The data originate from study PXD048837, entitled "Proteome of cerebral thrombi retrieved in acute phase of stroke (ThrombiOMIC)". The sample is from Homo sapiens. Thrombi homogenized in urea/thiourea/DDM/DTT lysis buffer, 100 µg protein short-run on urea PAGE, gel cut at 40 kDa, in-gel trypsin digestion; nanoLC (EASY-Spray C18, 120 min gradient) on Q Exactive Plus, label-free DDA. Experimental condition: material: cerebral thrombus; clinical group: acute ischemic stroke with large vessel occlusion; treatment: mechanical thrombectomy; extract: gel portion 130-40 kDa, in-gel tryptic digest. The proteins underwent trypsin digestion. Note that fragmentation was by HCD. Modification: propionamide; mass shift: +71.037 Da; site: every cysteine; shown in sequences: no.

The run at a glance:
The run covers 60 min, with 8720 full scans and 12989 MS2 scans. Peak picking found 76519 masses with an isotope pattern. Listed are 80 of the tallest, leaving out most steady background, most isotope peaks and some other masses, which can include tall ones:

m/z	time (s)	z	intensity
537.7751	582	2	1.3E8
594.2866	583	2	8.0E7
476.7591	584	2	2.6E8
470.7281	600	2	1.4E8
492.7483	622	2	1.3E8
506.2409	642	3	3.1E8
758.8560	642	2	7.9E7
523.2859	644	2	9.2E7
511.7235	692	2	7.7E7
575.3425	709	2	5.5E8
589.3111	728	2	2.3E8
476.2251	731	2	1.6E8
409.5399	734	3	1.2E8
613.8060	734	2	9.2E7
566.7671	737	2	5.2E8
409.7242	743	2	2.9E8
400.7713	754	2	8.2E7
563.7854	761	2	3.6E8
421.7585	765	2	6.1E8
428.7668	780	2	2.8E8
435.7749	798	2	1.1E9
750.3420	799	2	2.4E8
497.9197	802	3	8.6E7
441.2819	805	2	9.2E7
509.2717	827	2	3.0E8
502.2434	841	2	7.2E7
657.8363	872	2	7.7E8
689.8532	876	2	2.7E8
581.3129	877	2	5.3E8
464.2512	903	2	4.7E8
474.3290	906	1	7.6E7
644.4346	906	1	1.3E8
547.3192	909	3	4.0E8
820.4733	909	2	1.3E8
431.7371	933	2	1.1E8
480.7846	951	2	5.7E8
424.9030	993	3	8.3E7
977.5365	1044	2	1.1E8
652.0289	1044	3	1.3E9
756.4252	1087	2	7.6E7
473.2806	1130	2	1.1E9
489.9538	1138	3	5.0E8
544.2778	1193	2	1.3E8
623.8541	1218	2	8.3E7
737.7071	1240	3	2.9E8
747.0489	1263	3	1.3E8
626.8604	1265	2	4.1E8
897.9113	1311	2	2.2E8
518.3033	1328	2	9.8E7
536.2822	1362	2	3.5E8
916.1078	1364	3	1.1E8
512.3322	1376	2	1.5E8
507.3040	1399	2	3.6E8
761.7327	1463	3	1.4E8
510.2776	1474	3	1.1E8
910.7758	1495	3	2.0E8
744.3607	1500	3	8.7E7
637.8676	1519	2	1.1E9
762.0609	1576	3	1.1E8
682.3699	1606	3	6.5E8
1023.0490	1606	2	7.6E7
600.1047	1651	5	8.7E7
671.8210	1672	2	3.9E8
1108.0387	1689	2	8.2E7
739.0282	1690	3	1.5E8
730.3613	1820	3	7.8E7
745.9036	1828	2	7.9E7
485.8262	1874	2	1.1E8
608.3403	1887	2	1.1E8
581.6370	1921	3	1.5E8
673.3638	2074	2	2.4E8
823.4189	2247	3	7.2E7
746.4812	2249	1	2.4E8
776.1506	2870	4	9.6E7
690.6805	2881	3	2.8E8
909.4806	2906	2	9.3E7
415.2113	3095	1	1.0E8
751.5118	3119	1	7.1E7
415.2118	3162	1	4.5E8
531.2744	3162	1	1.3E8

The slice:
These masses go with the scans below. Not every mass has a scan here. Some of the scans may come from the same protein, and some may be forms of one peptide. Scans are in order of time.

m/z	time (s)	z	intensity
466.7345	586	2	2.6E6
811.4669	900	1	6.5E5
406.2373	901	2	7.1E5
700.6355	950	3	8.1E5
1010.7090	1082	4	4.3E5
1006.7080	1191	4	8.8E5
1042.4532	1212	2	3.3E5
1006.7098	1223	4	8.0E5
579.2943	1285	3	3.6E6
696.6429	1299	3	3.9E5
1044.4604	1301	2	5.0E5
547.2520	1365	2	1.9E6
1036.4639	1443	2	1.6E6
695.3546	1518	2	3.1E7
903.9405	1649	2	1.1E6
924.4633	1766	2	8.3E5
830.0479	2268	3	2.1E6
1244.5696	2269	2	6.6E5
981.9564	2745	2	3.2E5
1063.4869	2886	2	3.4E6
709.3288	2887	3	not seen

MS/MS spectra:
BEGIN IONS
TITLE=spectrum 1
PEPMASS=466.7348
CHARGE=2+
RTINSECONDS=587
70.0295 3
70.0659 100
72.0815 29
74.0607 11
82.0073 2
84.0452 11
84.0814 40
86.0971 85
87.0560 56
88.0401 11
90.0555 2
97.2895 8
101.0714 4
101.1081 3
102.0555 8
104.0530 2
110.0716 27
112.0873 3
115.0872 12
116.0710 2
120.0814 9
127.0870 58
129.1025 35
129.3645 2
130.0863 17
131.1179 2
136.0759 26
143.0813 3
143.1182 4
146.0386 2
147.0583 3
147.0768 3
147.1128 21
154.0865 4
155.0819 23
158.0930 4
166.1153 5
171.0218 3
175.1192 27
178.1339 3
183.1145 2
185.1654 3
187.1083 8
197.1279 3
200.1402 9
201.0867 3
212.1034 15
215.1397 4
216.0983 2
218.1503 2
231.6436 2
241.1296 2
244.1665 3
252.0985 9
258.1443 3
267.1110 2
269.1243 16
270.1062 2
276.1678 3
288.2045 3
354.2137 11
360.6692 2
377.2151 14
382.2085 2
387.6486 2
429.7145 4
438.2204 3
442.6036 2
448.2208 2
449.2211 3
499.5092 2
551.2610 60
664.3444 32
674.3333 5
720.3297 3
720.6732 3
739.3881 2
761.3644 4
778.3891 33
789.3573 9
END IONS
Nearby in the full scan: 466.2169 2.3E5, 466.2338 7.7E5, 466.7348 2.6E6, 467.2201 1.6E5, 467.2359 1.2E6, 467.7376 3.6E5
Sequence: GPNICTTR
Assignment confidence: 99%
From: Integrin beta-3 (ITGB3, P05106)
Peak identities:
175.1192	y1
276.1678	y2
377.2151	y3
551.2610	y4
664.3444	y5
778.3891	y6
438.2204	y7++
155.0819	b2
269.1243	b3
382.2085	b4
158.0930	y1-NH3
761.3644	y6-NH3
429.7145	y7-NH3++
252.0985	b3-NH3
127.0870	a2
241.1296	a3
354.2137	a4
212.1034	internal-PN
70.0659	immonium P
74.0607	immonium T
86.0971	immonium L/I
87.0560	immonium N
112.0873	immonium R-NH3

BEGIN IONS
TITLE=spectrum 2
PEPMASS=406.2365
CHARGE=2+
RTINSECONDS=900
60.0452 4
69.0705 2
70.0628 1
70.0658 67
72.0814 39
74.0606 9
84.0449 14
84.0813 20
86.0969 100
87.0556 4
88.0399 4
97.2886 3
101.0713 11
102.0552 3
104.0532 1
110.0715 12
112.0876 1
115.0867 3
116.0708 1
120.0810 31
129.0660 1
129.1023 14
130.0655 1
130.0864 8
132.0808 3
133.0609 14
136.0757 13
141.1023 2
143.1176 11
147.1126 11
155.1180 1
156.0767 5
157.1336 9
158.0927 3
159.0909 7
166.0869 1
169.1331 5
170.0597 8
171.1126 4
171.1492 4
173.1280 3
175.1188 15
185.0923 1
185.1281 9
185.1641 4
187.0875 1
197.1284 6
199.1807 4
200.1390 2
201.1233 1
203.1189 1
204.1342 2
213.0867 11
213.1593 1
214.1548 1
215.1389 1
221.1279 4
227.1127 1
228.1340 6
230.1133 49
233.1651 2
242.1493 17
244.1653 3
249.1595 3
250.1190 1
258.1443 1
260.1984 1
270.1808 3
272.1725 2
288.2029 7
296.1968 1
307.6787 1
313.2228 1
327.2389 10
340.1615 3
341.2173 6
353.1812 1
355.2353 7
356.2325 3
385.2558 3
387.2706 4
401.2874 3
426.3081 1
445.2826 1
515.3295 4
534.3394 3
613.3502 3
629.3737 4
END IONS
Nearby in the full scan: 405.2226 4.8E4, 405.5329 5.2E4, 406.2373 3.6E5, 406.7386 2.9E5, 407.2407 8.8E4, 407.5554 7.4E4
Sequence: LAGIVQPN
Assignment confidence: 95%
From: Integrin beta-3 (ITGB3, P05106)
Peak identities:
133.0609	y1
230.1133	y2
185.1281	b2
242.1493	b3
355.2353	b4
213.0867	y2-NH3
340.1615	y3-H2O
157.1336	a2
214.1548	a3
327.2389	a4
129.0660	internal-AG
143.1176	internal-GI-CO
171.1126	internal-GI
185.1641	internal-IV-CO
200.1390	internal-VQ-CO
213.1593	internal-IV
228.1340	internal-VQ
270.1808	internal-GIV
341.2173	internal-IVQ
70.0658	immonium P
72.0814	immonium V
84.0449	immonium Q-NH3
86.0969	immonium L/I
87.0556	immonium N
101.0713	immonium Q

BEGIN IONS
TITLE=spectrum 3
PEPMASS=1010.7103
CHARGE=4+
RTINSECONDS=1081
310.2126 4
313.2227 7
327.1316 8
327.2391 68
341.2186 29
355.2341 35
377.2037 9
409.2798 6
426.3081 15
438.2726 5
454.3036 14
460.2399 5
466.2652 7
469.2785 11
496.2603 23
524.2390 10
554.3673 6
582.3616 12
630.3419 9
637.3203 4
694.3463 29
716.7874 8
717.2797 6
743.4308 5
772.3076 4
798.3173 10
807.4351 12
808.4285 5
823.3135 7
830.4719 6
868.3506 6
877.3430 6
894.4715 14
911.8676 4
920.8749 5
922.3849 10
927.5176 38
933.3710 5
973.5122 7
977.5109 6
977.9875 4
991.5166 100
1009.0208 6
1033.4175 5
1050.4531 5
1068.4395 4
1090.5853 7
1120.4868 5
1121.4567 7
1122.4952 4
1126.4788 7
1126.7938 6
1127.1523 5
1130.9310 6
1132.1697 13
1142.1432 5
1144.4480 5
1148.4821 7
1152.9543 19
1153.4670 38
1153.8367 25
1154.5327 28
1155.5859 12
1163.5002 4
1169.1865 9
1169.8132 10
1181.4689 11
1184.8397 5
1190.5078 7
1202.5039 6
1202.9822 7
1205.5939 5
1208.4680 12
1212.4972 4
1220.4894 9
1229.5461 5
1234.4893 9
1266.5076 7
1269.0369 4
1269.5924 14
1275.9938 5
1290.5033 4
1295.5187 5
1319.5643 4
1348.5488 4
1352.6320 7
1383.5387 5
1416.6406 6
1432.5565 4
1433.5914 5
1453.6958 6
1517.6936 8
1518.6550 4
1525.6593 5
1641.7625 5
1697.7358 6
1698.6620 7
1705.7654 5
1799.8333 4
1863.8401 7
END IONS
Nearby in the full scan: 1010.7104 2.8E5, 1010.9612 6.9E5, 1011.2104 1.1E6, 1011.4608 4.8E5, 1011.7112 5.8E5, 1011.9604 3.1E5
Sequence: LAGIVQPNDGQCHVGSDNHYSASTTM(+15.99)DYPSLGLM(+15.99)TEK
Assignment confidence: 90%
From: Integrin beta-3 (ITGB3, P05106)
Peak identities:
377.2037	y3
524.2390	y4
637.3203	y5
694.3463	y6
807.4351	y7
894.4715	y8
991.5166	y9
496.2603	y9++
1269.5924	y11
1416.6406	y12
1517.6936	y13
1705.7654	y15
1863.8401	y17
1269.0369	y23++
355.2341	b4
454.3036	b5
582.3616	b6
460.2399	y4-CH4SO
630.3419	y6-CH4SO
743.4308	y7-CH4SO
927.5176	y9-CH4SO
973.5122	y9-H2O
1090.5853	y10-CH4SO
1453.6958	y13-CH4SO
1641.7625	y15-CH4SO
1799.8333	y17-CH4SO
327.2391	a4
426.3081	a5
554.3673	a6
327.1316	internal-PND
341.2186	internal-IVQ
438.2726	internal-IVQP

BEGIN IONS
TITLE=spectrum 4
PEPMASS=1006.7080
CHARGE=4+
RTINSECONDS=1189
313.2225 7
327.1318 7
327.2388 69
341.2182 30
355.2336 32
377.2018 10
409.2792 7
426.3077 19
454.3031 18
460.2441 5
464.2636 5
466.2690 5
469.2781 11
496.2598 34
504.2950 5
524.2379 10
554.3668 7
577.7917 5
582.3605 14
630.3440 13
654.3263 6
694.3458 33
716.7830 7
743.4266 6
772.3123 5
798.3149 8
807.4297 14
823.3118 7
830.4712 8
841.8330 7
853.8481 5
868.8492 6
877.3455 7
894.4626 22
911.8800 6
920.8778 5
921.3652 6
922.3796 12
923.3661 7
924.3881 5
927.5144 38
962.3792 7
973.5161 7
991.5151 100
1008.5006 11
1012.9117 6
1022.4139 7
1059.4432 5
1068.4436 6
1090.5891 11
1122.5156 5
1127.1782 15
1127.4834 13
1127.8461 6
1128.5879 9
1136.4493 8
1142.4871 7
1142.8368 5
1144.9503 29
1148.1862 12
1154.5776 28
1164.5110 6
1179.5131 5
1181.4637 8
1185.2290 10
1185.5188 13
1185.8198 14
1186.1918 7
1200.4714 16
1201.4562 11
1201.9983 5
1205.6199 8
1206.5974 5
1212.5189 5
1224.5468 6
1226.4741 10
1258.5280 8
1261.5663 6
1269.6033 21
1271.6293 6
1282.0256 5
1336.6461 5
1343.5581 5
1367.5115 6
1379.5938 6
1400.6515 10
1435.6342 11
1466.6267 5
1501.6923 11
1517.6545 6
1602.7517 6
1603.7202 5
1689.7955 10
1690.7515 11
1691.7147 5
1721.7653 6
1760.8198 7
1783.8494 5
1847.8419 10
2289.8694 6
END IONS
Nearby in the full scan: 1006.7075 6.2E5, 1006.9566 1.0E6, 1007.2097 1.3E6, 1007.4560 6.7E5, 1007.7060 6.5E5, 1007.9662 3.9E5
Against scan 3, this peptide measures about 16.01 Da lighter. Recurring here: that scan's y3, y4, y6, y7, y8, y9, y9++ and y11. Shifted by that mass: scan 3's y12 to 1400.6515, y13 to 1501.6923, y17 to 1847.8419.
Sequence: LAGIVQPNDGQCHVGSDNHYSASTTMDYPSLGLM(+15.99)TEK
Assignment confidence: 99%
From: Integrin beta-3 (ITGB3, P05106)
Peak identities:
377.2018	y3
524.2379	y4
694.3458	y6
807.4297	y7
894.4626	y8
991.5151	y9
496.2598	y9++
1154.5776	y10
577.7917	y10++
1269.6033	y11
1400.6515	y12
1501.6923	y13
1602.7517	y14
1689.7955	y15
1760.8198	y16
1847.8419	y17
1261.5663	y34+++
355.2336	b4
454.3031	b5
582.3605	b6
1435.6342	b27++
460.2441	y4-CH4SO
630.3440	y6-CH4SO
743.4266	y7-CH4SO
927.5144	y9-CH4SO
973.5161	y9-H2O
464.2636	y9-CH4SO++
1336.6461	y12-CH4SO
1783.8494	y17-CH4SO
1122.5156	y20-H2O++
327.2388	a4
426.3077	a5
554.3668	a6
327.1318	internal-PND
341.2182	internal-IVQ

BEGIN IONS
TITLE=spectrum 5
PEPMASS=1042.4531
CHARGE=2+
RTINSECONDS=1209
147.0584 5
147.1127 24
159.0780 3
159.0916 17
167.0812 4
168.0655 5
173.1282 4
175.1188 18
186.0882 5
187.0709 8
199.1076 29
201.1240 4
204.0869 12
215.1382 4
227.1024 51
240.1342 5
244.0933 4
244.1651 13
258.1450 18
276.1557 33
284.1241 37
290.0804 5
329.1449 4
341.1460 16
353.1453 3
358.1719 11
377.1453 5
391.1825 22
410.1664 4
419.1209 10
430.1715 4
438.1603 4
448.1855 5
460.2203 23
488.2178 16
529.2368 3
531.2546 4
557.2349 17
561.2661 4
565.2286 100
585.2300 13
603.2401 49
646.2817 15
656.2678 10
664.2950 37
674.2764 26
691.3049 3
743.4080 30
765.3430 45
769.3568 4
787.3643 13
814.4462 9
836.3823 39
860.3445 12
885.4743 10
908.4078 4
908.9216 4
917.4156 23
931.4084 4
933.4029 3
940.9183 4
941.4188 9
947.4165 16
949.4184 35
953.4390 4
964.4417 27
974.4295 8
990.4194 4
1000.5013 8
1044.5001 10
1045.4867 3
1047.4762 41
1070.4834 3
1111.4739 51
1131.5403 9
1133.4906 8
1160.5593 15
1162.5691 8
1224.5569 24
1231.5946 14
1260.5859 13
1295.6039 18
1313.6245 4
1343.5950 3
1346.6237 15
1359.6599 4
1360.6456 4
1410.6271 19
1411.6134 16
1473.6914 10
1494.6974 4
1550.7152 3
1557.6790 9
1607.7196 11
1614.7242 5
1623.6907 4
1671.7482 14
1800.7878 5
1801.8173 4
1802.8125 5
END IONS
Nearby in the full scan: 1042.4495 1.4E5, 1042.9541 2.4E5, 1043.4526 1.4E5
Sequence: DAPEGGFDAIM(+15.99)QATVCDEK
Assignment confidence: 99%
From: Integrin beta-3 (ITGB3, P05106)
Peak identities:
147.1127	y1
276.1557	y2
391.1825	y3
565.2286	y4
664.2950	y5
765.3430	y6
836.3823	y7
964.4417	y8
1111.4739	y9
1224.5569	y10
1295.6039	y11
1410.6271	y12
1557.6790	y13
1614.7242	y14
1671.7482	y15
1800.7878	y16
949.4184	y17++
187.0709	b2
284.1241	b3
674.2764	b7
860.3445	b9
258.1450	y2-H2O
646.2817	y5-H2O
947.4165	y8-NH3
1047.4762	y9-CH4SO
1160.5593	y10-CH4SO
1231.5946	y11-CH4SO
1346.6237	y12-CH4SO
1550.7152	y14-CH4SO
917.4156	y17-CH4SO++
940.9183	y17-NH3++
656.2678	b7-H2O
159.0780	a2
173.1282	internal-TV-CO
199.1076	internal-PE-CO
201.1240	internal-TV
227.1024	internal-PE
244.0933	internal-EGG
290.0804	internal-CD
341.1460	internal-PEGG
377.1453	internal-GGFD
419.1209	internal-CDE
448.1855	internal-M(+15.99)QAT
460.2203	internal-AIM(+15.99)Q
488.2178	internal-PEGGF
603.2401	internal-PEGGFD
941.4188	y17-NH3++ iso1

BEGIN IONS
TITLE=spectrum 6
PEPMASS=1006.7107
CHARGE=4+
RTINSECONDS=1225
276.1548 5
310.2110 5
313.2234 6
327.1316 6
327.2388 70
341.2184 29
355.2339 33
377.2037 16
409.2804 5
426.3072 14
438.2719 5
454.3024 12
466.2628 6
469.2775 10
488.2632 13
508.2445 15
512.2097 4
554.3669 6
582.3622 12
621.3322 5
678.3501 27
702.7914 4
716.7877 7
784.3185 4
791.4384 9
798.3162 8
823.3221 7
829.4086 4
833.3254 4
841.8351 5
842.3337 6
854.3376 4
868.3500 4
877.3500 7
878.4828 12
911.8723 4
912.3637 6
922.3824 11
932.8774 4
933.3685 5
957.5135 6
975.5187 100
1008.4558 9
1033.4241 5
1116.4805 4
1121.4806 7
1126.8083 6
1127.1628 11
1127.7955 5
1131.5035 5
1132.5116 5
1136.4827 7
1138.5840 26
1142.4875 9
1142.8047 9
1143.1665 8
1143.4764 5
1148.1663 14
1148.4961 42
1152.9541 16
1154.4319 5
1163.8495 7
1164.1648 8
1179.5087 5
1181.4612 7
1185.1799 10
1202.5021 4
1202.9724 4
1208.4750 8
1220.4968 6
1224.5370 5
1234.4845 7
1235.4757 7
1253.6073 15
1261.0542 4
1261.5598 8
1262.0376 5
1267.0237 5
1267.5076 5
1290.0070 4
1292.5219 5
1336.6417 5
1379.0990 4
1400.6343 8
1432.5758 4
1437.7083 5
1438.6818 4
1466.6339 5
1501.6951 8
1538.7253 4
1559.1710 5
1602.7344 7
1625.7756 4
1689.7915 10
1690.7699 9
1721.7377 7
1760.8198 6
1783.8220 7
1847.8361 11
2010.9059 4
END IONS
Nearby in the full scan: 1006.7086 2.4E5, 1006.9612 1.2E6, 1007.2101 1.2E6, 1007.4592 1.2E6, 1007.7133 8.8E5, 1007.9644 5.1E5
The same precursor as scan 4. A modification may sit on another residue here, which would move the fragments between the two sites. Recurring here: scan 4's y3, y12, y13, y14, y15, y16, y17 and y34+++.
Sequence: LAGIVQPNDGQCHVGSDNHYSASTTM(+15.99)DYPSLGLMTEK
Assignment confidence: 99%
From: Integrin beta-3 (ITGB3, P05106)
Peak identities:
276.1548	y2
377.2037	y3
508.2445	y4
621.3322	y5
678.3501	y6
791.4384	y7
975.5187	y9
488.2632	y9++
1138.5840	y10
1253.6073	y11
1400.6343	y12
1501.6951	y13
1602.7344	y14
1689.7915	y15
1760.8198	y16
1847.8361	y17
2010.9059	y18
1131.5035	y20++
1261.0542	y23++
1379.0990	y25++
1721.7377	y31++
1148.1663	y31+++
1261.5598	y34+++
355.2339	b4
454.3024	b5
582.3622	b6
1132.5116	b21++
957.5135	y9-H2O
1336.6417	y12-CH4SO
1625.7756	y15-CH4SO
327.2388	a4
426.3072	a5
554.3669	a6
327.1316	internal-PND
341.2184	internal-IVQ
438.2719	internal-IVQP
512.2097	internal-PNDGQ
1148.4961	y31+++ iso1

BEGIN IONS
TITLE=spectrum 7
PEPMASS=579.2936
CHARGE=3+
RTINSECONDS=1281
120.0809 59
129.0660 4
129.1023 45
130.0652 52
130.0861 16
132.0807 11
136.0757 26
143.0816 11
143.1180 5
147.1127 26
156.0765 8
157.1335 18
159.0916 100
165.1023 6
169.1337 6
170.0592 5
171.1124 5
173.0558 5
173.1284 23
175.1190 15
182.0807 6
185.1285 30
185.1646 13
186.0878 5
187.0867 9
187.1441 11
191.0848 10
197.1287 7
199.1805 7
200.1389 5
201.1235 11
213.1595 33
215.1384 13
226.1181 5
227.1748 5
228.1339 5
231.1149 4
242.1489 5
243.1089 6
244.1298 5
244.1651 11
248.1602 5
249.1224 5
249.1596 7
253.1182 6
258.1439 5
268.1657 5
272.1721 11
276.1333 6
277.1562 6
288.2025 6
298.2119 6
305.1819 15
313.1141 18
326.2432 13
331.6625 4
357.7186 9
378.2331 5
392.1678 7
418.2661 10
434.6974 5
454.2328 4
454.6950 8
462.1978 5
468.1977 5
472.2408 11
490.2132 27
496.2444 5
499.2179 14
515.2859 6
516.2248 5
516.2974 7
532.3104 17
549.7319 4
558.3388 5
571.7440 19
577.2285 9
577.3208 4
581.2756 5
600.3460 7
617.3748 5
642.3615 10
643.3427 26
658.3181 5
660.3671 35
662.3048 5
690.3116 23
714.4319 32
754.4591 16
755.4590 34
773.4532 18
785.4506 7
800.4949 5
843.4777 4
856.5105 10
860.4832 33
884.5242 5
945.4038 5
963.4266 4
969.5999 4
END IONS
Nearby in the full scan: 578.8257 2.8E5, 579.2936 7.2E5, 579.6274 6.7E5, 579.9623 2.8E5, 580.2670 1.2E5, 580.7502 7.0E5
Sequence: SMKDDLWSIQNLGTK
Assignment confidence: 99%
From: Integrin beta-3 (ITGB3, P05106)
Peak identities:
147.1127	y1
248.1602	y2
305.1819	y3
418.2661	y4
532.3104	y5
660.3671	y6
773.4532	y7
860.4832	y8
462.1978	b4
577.2285	b5
690.3116	b6
963.4266	b8
129.1023	y1-H2O
130.0861	y1-NH3
201.1235	y4-NH3++
515.2859	y5-NH3
258.1439	y5-NH3++
642.3615	y6-H2O
643.3427	y6-NH3
191.0848	a2
472.2408	internal-KDDL
159.0916	immonium W

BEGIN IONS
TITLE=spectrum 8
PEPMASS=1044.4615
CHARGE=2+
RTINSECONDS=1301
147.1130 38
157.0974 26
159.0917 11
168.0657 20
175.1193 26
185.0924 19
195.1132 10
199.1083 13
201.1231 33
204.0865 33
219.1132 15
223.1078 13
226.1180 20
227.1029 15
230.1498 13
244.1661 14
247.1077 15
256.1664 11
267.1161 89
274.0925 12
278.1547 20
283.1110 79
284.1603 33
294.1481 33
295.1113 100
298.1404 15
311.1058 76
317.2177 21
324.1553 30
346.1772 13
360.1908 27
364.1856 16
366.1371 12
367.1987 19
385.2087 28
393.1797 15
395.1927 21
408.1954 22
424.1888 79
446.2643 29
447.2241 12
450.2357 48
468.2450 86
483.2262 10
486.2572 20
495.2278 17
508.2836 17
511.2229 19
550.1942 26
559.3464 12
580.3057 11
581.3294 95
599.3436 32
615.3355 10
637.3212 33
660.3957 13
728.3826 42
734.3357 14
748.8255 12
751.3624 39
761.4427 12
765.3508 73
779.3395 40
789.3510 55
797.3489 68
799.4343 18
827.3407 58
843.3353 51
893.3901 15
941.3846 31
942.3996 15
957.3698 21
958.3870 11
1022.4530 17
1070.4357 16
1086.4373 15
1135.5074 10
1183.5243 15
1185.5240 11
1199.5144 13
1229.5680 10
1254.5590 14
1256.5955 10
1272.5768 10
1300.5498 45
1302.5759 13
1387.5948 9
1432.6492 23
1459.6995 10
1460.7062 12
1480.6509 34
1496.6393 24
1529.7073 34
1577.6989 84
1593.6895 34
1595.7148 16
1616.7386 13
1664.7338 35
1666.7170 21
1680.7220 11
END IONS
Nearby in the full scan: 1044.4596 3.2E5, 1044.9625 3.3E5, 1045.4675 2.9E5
Sequence: M(+15.99)YISPPEALENPCYDMK
Assignment confidence: 95%
From: Integrin beta-3 (ITGB3, P05106)
Peak identities:
147.1130	y1
278.1547	y2
393.1797	y3
827.3407	y6
941.3846	y7
1070.4357	y8
1183.5243	y9
1254.5590	y10
1480.6509	y12
1577.6989	y13
789.3510	y13++
1664.7338	y14
311.1058	b2
424.1888	b3
511.2229	b4
247.1077	b2-CH4SO
360.1908	b3-CH4SO
447.2241	b4-CH4SO
283.1110	a2
483.2262	a4
298.1404	internal-PEA
324.1553	internal-PPE
346.1772	internal-YIS-H2O
364.1856	internal-YIS
395.1927	internal-PPEA
550.1942	internal-PCYD
637.3212	internal-PPEALE

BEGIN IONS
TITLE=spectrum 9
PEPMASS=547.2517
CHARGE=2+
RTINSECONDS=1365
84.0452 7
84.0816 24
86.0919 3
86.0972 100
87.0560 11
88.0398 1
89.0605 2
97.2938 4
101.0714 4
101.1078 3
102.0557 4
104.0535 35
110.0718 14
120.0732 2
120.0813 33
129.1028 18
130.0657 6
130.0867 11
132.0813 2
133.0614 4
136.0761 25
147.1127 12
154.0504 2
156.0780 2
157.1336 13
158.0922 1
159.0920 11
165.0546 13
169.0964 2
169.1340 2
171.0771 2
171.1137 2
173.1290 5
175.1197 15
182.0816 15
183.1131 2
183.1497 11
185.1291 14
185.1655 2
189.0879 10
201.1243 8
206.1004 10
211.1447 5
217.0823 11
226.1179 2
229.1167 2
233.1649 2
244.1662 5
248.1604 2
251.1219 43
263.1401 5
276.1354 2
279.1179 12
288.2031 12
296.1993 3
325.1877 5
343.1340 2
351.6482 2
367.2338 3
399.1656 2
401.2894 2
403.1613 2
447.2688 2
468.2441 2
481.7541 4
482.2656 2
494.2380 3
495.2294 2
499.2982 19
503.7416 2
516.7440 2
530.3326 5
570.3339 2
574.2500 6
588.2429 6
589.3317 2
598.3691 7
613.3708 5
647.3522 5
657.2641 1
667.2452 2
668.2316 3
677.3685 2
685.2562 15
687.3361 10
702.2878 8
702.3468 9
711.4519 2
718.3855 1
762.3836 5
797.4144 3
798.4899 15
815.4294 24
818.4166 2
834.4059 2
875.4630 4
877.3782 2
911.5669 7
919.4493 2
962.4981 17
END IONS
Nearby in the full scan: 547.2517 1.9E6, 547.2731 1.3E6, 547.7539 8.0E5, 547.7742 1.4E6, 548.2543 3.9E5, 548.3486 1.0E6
Sequence: WDTANNPLY
Assignment confidence: 50%
From: Integrin beta-3 (ITGB3, P05106), if the peptide is right
Peak identities:
182.0816	y1
403.1613	b3
588.2429	b5
702.2878	b6
685.2562	b6-NH3
325.1877	internal-NPL
86.0972	immonium L/I
87.0560	immonium N
88.0398	immonium D
136.0761	immonium Y
159.0920	immonium W

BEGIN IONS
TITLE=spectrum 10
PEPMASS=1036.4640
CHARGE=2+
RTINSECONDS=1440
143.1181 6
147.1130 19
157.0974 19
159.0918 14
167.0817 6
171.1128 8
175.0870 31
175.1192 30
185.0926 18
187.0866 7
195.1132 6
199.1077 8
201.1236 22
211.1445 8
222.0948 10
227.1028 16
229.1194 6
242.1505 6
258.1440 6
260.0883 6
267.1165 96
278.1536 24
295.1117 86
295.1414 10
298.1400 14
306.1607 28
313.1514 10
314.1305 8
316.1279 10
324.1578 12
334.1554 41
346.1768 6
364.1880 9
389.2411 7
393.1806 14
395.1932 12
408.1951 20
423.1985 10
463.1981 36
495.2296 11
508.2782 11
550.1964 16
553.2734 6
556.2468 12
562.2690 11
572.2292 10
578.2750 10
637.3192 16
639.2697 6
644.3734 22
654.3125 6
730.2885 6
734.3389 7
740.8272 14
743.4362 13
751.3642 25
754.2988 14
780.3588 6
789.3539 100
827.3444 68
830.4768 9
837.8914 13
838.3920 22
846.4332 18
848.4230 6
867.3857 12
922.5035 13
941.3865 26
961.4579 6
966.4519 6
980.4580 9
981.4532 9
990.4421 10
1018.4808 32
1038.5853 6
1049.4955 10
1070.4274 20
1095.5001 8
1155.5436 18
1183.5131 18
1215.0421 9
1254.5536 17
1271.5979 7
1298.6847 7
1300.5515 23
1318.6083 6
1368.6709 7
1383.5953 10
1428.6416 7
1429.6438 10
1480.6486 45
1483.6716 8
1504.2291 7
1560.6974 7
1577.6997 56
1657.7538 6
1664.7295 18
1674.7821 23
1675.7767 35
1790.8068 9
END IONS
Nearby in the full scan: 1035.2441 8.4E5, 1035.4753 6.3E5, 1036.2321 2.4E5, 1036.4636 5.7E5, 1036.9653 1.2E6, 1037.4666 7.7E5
Against scan 8, this peptide measures about 15.99 Da lighter. The peaks in common include that scan's y7, y8, y9, y10, y12, y13, y13++ and y14. Shifted by that mass: scan 8's b2 to 295.1117, b3 to 408.1951, b4 to 495.2296.
Sequence: MYISPPEALENPCYDMK
Assignment confidence: 99%
From: Integrin beta-3 (ITGB3, P05106)
Peak identities:
147.1130	y1
278.1536	y2
393.1806	y3
556.2468	y4
730.2885	y5
827.3444	y6
941.3865	y7
1070.4274	y8
1183.5131	y9
1254.5536	y10
1383.5953	y11
1480.6486	y12
740.8272	y12++
1577.6997	y13
789.3539	y13++
1664.7295	y14
295.1117	b2
408.1951	b3
495.2296	b4
267.1165	a2
157.0974	internal-SP-CO
167.0817	internal-SP-H2O
185.0926	internal-SP
195.1132	internal-PP
199.1077	internal-PE-CO
201.1236	internal-IS
227.1028	internal-PE
298.1400	internal-PEA
324.1578	internal-PPE
346.1768	internal-YIS-H2O
364.1880	internal-YIS
395.1932	internal-PPEA
508.2782	internal-PPEAL
550.1964	internal-PCYD
637.3192	internal-PPEALE
654.3125	internal-PEALEN

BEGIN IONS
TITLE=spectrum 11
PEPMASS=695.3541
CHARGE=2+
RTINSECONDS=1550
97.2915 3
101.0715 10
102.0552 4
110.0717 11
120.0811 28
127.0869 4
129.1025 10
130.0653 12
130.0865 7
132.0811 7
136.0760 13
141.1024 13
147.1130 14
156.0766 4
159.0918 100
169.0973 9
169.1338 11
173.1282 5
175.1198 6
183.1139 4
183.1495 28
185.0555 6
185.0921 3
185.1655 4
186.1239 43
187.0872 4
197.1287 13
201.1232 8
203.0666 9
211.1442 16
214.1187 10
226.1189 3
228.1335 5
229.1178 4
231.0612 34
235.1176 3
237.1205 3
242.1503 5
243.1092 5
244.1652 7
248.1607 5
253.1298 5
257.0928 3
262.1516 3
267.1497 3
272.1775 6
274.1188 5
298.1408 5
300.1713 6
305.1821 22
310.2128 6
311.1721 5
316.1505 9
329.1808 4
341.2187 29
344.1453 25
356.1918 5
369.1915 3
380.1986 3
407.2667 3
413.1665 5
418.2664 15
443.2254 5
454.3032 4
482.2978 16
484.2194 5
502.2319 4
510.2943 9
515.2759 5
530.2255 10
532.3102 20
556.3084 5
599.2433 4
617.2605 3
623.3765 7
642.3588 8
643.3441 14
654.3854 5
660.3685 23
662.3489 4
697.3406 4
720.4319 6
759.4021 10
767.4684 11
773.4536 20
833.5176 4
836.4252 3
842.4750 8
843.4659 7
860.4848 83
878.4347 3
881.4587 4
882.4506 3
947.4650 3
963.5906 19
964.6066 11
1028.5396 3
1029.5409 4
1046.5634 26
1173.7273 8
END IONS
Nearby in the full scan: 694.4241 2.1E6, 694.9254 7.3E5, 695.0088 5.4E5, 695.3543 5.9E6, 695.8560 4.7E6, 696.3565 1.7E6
Compared with scan 7, the neutral mass is about 346.17 Da lighter. Shared peaks include scan 7's y1, y2, y3, y4, y5, y6, y7 and y8. Moved by the same mass: scan 7's b5 to 231.0612 (b2 here), b6 to 344.1453 (b3 here), b8 to 617.2605 (b5 here).
Sequence: DDLWSIQNLGTK
Assignment confidence: 99%
From: Integrin beta-3 (ITGB3, P05106)
Peak identities:
147.1130	y1
248.1607	y2
305.1821	y3
418.2664	y4
532.3102	y5
660.3685	y6
773.4536	y7
860.4848	y8
1046.5634	y9
231.0612	b2
344.1453	b3
530.2255	b4
617.2605	b5
129.1025	y1-H2O
130.0865	y1-NH3
642.3588	y6-H2O
643.3441	y6-NH3
842.4750	y8-H2O
843.4659	y8-NH3
1029.5409	y9-NH3
599.2433	b5-H2O
203.0666	a2
316.1505	a3
502.2319	a4
173.1282	internal-SI-CO
183.1139	internal-SI-H2O
201.1232	internal-SI
228.1335	internal-NL
229.1178	internal-DL
242.1503	internal-IQ
243.1092	internal-QN
272.1775	internal-LW-CO
274.1188	internal-WS
300.1713	internal-LW
311.1721	internal-SIQ-H2O
329.1808	internal-SIQ
356.1918	internal-IQN
443.2254	internal-SIQN
101.0715	immonium Q
159.0918	immonium W

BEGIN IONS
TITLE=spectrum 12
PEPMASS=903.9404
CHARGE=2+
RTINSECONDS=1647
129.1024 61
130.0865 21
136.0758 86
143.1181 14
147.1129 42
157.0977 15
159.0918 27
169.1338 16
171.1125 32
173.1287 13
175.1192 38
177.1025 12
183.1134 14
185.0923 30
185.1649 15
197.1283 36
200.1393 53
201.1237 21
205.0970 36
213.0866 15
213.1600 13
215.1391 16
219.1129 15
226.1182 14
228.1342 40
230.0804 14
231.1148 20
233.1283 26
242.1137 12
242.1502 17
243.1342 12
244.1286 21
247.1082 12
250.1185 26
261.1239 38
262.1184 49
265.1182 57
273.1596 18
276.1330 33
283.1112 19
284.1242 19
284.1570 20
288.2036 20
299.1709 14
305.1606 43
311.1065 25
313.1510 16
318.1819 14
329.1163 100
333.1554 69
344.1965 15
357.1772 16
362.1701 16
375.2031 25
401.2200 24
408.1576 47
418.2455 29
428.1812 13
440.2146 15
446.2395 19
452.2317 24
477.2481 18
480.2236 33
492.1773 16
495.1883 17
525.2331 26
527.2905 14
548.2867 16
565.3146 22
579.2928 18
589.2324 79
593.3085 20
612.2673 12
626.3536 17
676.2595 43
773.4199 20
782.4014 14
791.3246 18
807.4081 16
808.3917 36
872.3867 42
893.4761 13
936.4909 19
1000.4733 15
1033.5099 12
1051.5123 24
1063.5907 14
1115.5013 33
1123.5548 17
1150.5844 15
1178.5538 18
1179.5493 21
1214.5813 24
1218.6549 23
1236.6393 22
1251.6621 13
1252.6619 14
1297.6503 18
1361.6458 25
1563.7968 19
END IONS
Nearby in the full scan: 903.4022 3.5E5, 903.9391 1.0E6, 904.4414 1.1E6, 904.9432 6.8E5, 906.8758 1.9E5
Sequence: IGFGAFVDKPVSPYM(+15.99)Y
Assignment confidence: 99%
From: Integrin beta-3 (ITGB3, P05106)
Peak identities:
329.1163	y2
492.1773	y3
589.2324	y4
676.2595	y5
872.3867	y7
1000.4733	y8
1115.5013	y9
1214.5813	y10
1361.6458	y11
171.1125	b2
318.1819	b3
375.2031	b4
446.2395	b5
593.3085	b6
807.4081	b8
1218.6549	b12
265.1182	y2-CH4SO
311.1065	y2-H2O
428.1812	y3-CH4SO
525.2331	y4-CH4SO
612.2673	y5-CH4SO
808.3917	y7-CH4SO
1051.5123	y9-CH4SO
1150.5844	y10-CH4SO
1297.6503	y11-CH4SO
143.1181	a2
418.2455	a5
565.3146	a6
262.1184	internal-GFG
276.1330	internal-FGA
333.1554	internal-GFGA
362.1701	internal-FVD
408.1576	internal-PYM(+15.99)
495.1883	internal-SPYM(+15.99)
136.0758	immonium Y

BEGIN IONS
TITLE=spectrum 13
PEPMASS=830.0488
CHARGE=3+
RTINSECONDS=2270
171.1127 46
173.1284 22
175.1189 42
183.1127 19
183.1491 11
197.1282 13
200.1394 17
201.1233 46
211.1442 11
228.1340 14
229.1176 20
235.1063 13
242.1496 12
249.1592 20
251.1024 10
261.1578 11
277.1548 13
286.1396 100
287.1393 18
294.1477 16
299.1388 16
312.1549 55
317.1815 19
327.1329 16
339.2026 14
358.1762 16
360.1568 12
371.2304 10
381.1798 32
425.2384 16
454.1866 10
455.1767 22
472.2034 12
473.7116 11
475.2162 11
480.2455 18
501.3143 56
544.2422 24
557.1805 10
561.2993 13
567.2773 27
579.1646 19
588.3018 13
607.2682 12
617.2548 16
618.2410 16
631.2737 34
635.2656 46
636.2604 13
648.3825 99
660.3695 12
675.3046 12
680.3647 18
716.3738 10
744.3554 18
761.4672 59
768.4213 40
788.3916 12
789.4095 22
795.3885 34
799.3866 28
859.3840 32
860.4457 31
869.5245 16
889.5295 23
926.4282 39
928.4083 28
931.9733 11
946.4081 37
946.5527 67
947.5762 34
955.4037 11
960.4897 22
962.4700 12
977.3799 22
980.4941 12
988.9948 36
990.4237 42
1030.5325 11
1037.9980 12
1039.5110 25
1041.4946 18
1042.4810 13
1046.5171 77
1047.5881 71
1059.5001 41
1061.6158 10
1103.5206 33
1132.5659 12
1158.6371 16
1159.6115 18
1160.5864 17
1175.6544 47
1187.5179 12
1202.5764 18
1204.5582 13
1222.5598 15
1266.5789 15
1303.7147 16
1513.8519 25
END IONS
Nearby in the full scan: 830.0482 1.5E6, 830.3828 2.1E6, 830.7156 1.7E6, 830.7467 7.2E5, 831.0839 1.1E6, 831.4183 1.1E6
Sequence: QVEDYPVDIYYLMDLSYSM(+15.99)K
Assignment confidence: 99%
From: Integrin beta-3 (ITGB3, P05106)
Peak identities:
294.1477	y2
381.1798	y3
544.2422	y4
631.2737	y5
744.3554	y6
859.3840	y7
990.4237	y8
1266.5789	y10
228.1340	b2
472.2034	b4
635.2656	b5
946.4081	b8
1059.5001	b9
1222.5598	b10
317.1815	y3-CH4SO
480.2455	y4-CH4SO
567.2773	y5-CH4SO
680.3647	y6-CH4SO
795.3885	y7-CH4SO
926.4282	y8-CH4SO
1039.5110	y9-CH4SO
1202.5764	y10-CH4SO
455.1767	b4-NH3
617.2548	b5-H2O
618.2410	b5-NH3
928.4083	b8-H2O
1041.4946	b9-H2O
1204.5582	b10-H2O
200.1394	a2
607.2682	a5
312.1549	internal-PVD
360.1568	internal-LMD
425.2384	internal-PVDI
475.2162	internal-DYPV
588.3018	internal-PVDIY

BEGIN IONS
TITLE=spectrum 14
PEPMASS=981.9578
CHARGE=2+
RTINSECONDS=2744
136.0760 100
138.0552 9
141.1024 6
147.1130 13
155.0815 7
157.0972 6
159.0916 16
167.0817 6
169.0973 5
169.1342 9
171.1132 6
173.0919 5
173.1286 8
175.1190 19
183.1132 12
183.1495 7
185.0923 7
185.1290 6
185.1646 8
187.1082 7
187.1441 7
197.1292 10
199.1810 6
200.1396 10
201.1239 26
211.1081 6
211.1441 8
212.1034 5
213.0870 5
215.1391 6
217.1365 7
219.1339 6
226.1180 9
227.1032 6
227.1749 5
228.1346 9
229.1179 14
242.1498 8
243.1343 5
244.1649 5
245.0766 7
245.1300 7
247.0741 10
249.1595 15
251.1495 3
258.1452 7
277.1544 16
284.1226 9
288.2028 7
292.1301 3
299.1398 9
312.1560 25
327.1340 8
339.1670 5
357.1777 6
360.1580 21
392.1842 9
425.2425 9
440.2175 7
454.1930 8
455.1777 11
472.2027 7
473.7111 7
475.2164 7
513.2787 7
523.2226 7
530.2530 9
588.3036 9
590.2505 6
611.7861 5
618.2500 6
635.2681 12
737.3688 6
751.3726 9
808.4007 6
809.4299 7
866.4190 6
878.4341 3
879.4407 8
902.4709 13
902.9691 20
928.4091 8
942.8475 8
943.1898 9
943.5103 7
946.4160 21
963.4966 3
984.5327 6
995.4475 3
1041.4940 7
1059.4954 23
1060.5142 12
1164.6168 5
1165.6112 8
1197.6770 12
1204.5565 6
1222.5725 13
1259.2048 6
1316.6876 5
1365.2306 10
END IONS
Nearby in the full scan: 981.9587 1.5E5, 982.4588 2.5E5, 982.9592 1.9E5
Relative to scan 13, this peptide measures about 525.22 Da lighter. Shared peaks include scan 13's b2, b4, b5, b8, b9 and b10. Shifted by that mass: scan 13's y6 to 219.1339 (y2 here).
Sequence: QVEDYPVDIYYLMDLS
Assignment confidence: 90%
Competing matches: QVEDYPVDLYYLMDLS 10%
Leucine and isoleucine cannot be told apart here.
From: Integrin beta-3 (ITGB3, P05106) (or a close relative)
Peak identities for the first candidate:
219.1339	y2
228.1346	b2
357.1777	b3
472.2027	b4
635.2681	b5
946.4160	b8
1059.4954	b9
1222.5725	b10
201.1239	y2-H2O
211.1081	b2-NH3
339.1670	b3-H2O
454.1930	b4-H2O
455.1777	b4-NH3
928.4091	b8-H2O
1041.4940	b9-H2O
1204.5565	b10-H2O
200.1396	a2
312.1560	internal-PVD
360.1580	internal-LMD
392.1842	internal-DIY
425.2425	internal-PVDI
440.2175	internal-IYY
475.2164	internal-DYPV
523.2226	internal-YLMD
588.3036	internal-PVDIY
136.0760	immonium Y

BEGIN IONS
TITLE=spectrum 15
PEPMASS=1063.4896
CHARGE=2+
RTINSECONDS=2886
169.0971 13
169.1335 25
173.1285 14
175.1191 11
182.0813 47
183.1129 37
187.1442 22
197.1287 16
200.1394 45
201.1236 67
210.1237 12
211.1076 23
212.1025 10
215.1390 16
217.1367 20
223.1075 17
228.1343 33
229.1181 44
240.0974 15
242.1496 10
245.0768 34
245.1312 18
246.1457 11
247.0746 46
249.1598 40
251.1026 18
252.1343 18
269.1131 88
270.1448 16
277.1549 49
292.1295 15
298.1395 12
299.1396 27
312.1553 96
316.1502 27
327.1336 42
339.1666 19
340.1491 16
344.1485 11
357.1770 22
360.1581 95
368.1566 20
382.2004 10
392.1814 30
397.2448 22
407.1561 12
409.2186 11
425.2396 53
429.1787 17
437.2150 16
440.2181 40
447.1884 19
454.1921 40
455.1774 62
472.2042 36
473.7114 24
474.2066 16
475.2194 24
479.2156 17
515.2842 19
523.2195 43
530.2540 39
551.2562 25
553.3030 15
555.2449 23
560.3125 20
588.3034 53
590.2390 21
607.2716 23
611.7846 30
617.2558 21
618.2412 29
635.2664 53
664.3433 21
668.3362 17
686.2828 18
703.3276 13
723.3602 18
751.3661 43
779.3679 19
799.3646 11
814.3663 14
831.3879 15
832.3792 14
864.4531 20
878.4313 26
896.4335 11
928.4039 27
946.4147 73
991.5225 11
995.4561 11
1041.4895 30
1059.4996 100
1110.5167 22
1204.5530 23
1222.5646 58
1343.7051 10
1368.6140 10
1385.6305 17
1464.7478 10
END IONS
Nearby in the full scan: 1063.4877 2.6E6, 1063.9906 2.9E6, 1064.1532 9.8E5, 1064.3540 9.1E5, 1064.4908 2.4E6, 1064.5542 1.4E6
Relative to scan 14, the neutral mass is about 163.06 Da heavier. The peaks in common include that scan's b2, b3, b4, b5, b8, b9 and b10. Shifted by that mass: that scan's y2 to 382.2004 (y3 here).
Sequence: QVEDYPVDIYYLMDLSY
Assignment confidence: 99%
From: Integrin beta-3 (ITGB3, P05106)
Peak identities:
182.0813	y1
269.1131	y2
382.2004	y3
228.1343	b2
357.1770	b3
472.2042	b4
635.2664	b5
831.3879	b7
946.4147	b8
1059.4996	b9
1222.5646	b10
1385.6305	b11
251.1026	y2-H2O
479.2156	y4-H2O
210.1237	b2-H2O
211.1076	b2-NH3
339.1666	b3-H2O
340.1491	b3-NH3
454.1921	b4-H2O
455.1774	b4-NH3
617.2558	b5-H2O
618.2412	b5-NH3
814.3663	b7-NH3
928.4039	b8-H2O
1041.4895	b9-H2O
1204.5530	b10-H2O
200.1394	a2
607.2716	a5
298.1395	internal-DLS-H2O
312.1553	internal-PVD
316.1502	internal-DLS
360.1581	internal-LMD
392.1814	internal-DIY
425.2396	internal-PVDI
440.2181	internal-IYY
447.1884	internal-MDLS
475.2194	internal-DYPV
523.2195	internal-YLMD
553.3030	internal-IYYL
555.2449	internal-DIYY
588.3034	internal-PVDIY
751.3661	internal-PVDIYY

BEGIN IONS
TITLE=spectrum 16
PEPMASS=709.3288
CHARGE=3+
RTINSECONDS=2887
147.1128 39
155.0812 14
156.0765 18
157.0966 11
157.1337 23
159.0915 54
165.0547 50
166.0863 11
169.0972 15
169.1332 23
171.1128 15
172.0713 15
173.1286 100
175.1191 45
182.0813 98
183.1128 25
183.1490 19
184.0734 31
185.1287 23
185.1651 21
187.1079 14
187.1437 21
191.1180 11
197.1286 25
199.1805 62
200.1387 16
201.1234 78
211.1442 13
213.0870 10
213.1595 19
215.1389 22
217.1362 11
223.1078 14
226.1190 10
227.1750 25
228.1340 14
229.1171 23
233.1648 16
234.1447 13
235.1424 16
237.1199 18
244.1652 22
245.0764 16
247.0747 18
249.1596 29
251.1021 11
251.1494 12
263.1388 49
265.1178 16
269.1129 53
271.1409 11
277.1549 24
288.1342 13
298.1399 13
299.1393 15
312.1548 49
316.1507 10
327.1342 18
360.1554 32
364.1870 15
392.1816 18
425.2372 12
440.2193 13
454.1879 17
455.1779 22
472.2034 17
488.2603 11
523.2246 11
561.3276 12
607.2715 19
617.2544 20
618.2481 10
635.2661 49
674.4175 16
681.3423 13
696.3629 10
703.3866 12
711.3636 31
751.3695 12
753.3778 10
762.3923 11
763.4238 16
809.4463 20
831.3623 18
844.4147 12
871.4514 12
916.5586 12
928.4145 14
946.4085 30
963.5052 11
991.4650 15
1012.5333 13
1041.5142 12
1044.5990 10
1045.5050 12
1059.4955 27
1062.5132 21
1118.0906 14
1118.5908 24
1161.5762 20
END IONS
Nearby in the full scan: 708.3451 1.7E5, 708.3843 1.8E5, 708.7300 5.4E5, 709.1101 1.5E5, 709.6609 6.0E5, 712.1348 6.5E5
The same neutral mass as scan 15, at another charge and at about the same time. The peaks in common include scan 15's b2, b4, b5, b8, b9, y1 and y2.
Sequence: QVEDYPVDIYYLMDLSY
Assignment confidence: 90%
From: Integrin beta-3 (ITGB3, P05106)
Peak identities:
182.0813	y1
269.1129	y2
228.1340	b2
472.2034	b4
635.2661	b5
946.4085	b8
1059.4955	b9
251.1021	y2-H2O
364.1870	y3-H2O
454.1879	b4-H2O
455.1779	b4-NH3
617.2544	b5-H2O
200.1387	a2
607.2715	a5

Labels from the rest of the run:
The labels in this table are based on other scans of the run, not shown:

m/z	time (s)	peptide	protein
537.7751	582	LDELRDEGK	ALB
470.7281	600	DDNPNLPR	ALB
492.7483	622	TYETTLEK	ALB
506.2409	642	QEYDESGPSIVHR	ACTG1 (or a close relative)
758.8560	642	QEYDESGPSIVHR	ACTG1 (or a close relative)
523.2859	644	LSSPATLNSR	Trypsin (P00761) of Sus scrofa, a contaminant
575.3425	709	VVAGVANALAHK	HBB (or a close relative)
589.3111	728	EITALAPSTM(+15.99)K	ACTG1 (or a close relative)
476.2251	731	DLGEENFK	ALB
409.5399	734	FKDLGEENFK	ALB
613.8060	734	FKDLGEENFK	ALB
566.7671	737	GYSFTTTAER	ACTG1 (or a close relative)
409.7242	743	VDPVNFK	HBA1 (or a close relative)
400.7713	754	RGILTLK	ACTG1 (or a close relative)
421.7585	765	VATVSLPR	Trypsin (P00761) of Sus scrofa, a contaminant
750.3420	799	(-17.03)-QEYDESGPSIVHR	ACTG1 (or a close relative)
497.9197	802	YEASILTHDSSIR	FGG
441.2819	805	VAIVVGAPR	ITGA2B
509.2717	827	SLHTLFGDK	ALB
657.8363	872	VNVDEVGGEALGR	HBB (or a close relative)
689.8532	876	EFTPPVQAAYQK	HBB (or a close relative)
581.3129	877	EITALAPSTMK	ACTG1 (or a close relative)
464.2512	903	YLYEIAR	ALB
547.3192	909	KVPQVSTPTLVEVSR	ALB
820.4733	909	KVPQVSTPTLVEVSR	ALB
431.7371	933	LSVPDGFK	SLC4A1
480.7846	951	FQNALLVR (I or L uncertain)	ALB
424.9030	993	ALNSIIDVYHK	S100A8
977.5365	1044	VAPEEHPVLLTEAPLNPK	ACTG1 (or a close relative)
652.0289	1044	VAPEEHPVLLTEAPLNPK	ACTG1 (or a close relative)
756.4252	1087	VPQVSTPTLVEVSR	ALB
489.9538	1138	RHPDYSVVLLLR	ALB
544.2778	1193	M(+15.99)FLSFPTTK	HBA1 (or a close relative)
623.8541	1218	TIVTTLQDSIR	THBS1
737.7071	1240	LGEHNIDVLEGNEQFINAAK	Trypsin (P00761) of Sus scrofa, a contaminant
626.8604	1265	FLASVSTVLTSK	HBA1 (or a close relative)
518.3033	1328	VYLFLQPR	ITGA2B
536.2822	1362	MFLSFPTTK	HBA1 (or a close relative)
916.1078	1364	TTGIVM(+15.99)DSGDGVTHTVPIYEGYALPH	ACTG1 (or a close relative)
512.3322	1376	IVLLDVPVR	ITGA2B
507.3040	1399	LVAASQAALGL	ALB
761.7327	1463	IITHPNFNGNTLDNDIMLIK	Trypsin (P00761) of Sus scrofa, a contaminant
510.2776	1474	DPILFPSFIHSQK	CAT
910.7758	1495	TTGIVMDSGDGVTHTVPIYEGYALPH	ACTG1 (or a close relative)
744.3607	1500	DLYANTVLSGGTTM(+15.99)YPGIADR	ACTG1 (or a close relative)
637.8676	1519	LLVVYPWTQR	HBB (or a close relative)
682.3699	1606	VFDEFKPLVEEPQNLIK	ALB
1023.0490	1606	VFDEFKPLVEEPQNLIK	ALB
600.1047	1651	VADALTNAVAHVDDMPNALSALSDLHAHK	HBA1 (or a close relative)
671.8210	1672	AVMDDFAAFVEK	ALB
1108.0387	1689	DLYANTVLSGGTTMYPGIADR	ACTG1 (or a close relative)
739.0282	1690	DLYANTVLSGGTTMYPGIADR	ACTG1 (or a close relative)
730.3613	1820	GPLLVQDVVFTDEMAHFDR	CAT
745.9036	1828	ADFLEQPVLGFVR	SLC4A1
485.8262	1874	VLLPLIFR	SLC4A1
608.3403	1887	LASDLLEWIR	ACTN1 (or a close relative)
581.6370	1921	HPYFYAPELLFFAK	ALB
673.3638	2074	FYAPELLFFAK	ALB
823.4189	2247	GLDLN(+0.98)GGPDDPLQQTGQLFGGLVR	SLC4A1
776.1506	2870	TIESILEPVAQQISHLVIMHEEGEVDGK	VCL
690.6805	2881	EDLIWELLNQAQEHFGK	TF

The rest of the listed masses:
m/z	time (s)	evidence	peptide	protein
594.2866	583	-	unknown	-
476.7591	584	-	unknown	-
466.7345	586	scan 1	GPNICTTR	ITGB3
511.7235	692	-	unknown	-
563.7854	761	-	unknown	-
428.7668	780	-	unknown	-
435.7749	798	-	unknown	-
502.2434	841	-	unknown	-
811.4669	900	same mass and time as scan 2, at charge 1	LAGIVQPN	ITGB3
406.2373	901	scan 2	LAGIVQPN	ITGB3
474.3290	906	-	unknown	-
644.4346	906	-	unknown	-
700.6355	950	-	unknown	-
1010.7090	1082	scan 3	LAGIVQPNDGQCHVGSDNHYSASTTM(+15.99)DYPSLGLM(+15.99)TEK	ITGB3
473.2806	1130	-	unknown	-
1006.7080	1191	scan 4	LAGIVQPNDGQCHVGSDNHYSASTTMDYPSLGLM(+15.99)TEK	ITGB3
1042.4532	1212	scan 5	DAPEGGFDAIM(+15.99)QATVCDEK	ITGB3
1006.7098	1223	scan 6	LAGIVQPNDGQCHVGSDNHYSASTTM(+15.99)DYPSLGLMTEK	ITGB3
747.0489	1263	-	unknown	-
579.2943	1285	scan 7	SMKDDLWSIQNLGTK	ITGB3
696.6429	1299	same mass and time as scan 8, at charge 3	M(+15.99)YISPPEALENPCYDMK	ITGB3
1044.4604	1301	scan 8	M(+15.99)YISPPEALENPCYDMK	ITGB3
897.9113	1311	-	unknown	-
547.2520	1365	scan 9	WDTANNPLY (only a guess)	ITGB3, if the peptide is right
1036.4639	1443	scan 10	MYISPPEALENPCYDMK	ITGB3
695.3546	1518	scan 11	DDLWSIQNLGTK	ITGB3
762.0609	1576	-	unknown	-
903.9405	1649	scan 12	IGFGAFVDKPVSPYM(+15.99)Y	ITGB3
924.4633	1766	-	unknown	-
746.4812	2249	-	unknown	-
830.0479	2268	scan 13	QVEDYPVDIYYLMDLSYSM(+15.99)K	ITGB3
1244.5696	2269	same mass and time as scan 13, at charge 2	QVEDYPVDIYYLMDLSYSM(+15.99)K	ITGB3
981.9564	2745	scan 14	QVEDYPVDIYYLMDLS	ITGB3 (or a close relative)
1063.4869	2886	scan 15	QVEDYPVDIYYLMDLSY	ITGB3
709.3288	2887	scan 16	QVEDYPVDIYYLMDLSY	ITGB3
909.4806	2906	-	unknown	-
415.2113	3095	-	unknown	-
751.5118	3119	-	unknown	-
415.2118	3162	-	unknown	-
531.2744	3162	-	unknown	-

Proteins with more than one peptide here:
- Scans 1, 2, 3, 4, 5, 6, 7, 8, 10, 11, 12, 13, 14, 15 and 16: 11 peptides of Integrin beta-3 (ITGB3, P05106). These scans cover residues 27-34, 132-163, 177-207, 243-261 and 288-324 of its 788 residues. 1 of the peptides could also come from a close relative. Scan 9 may belong here too.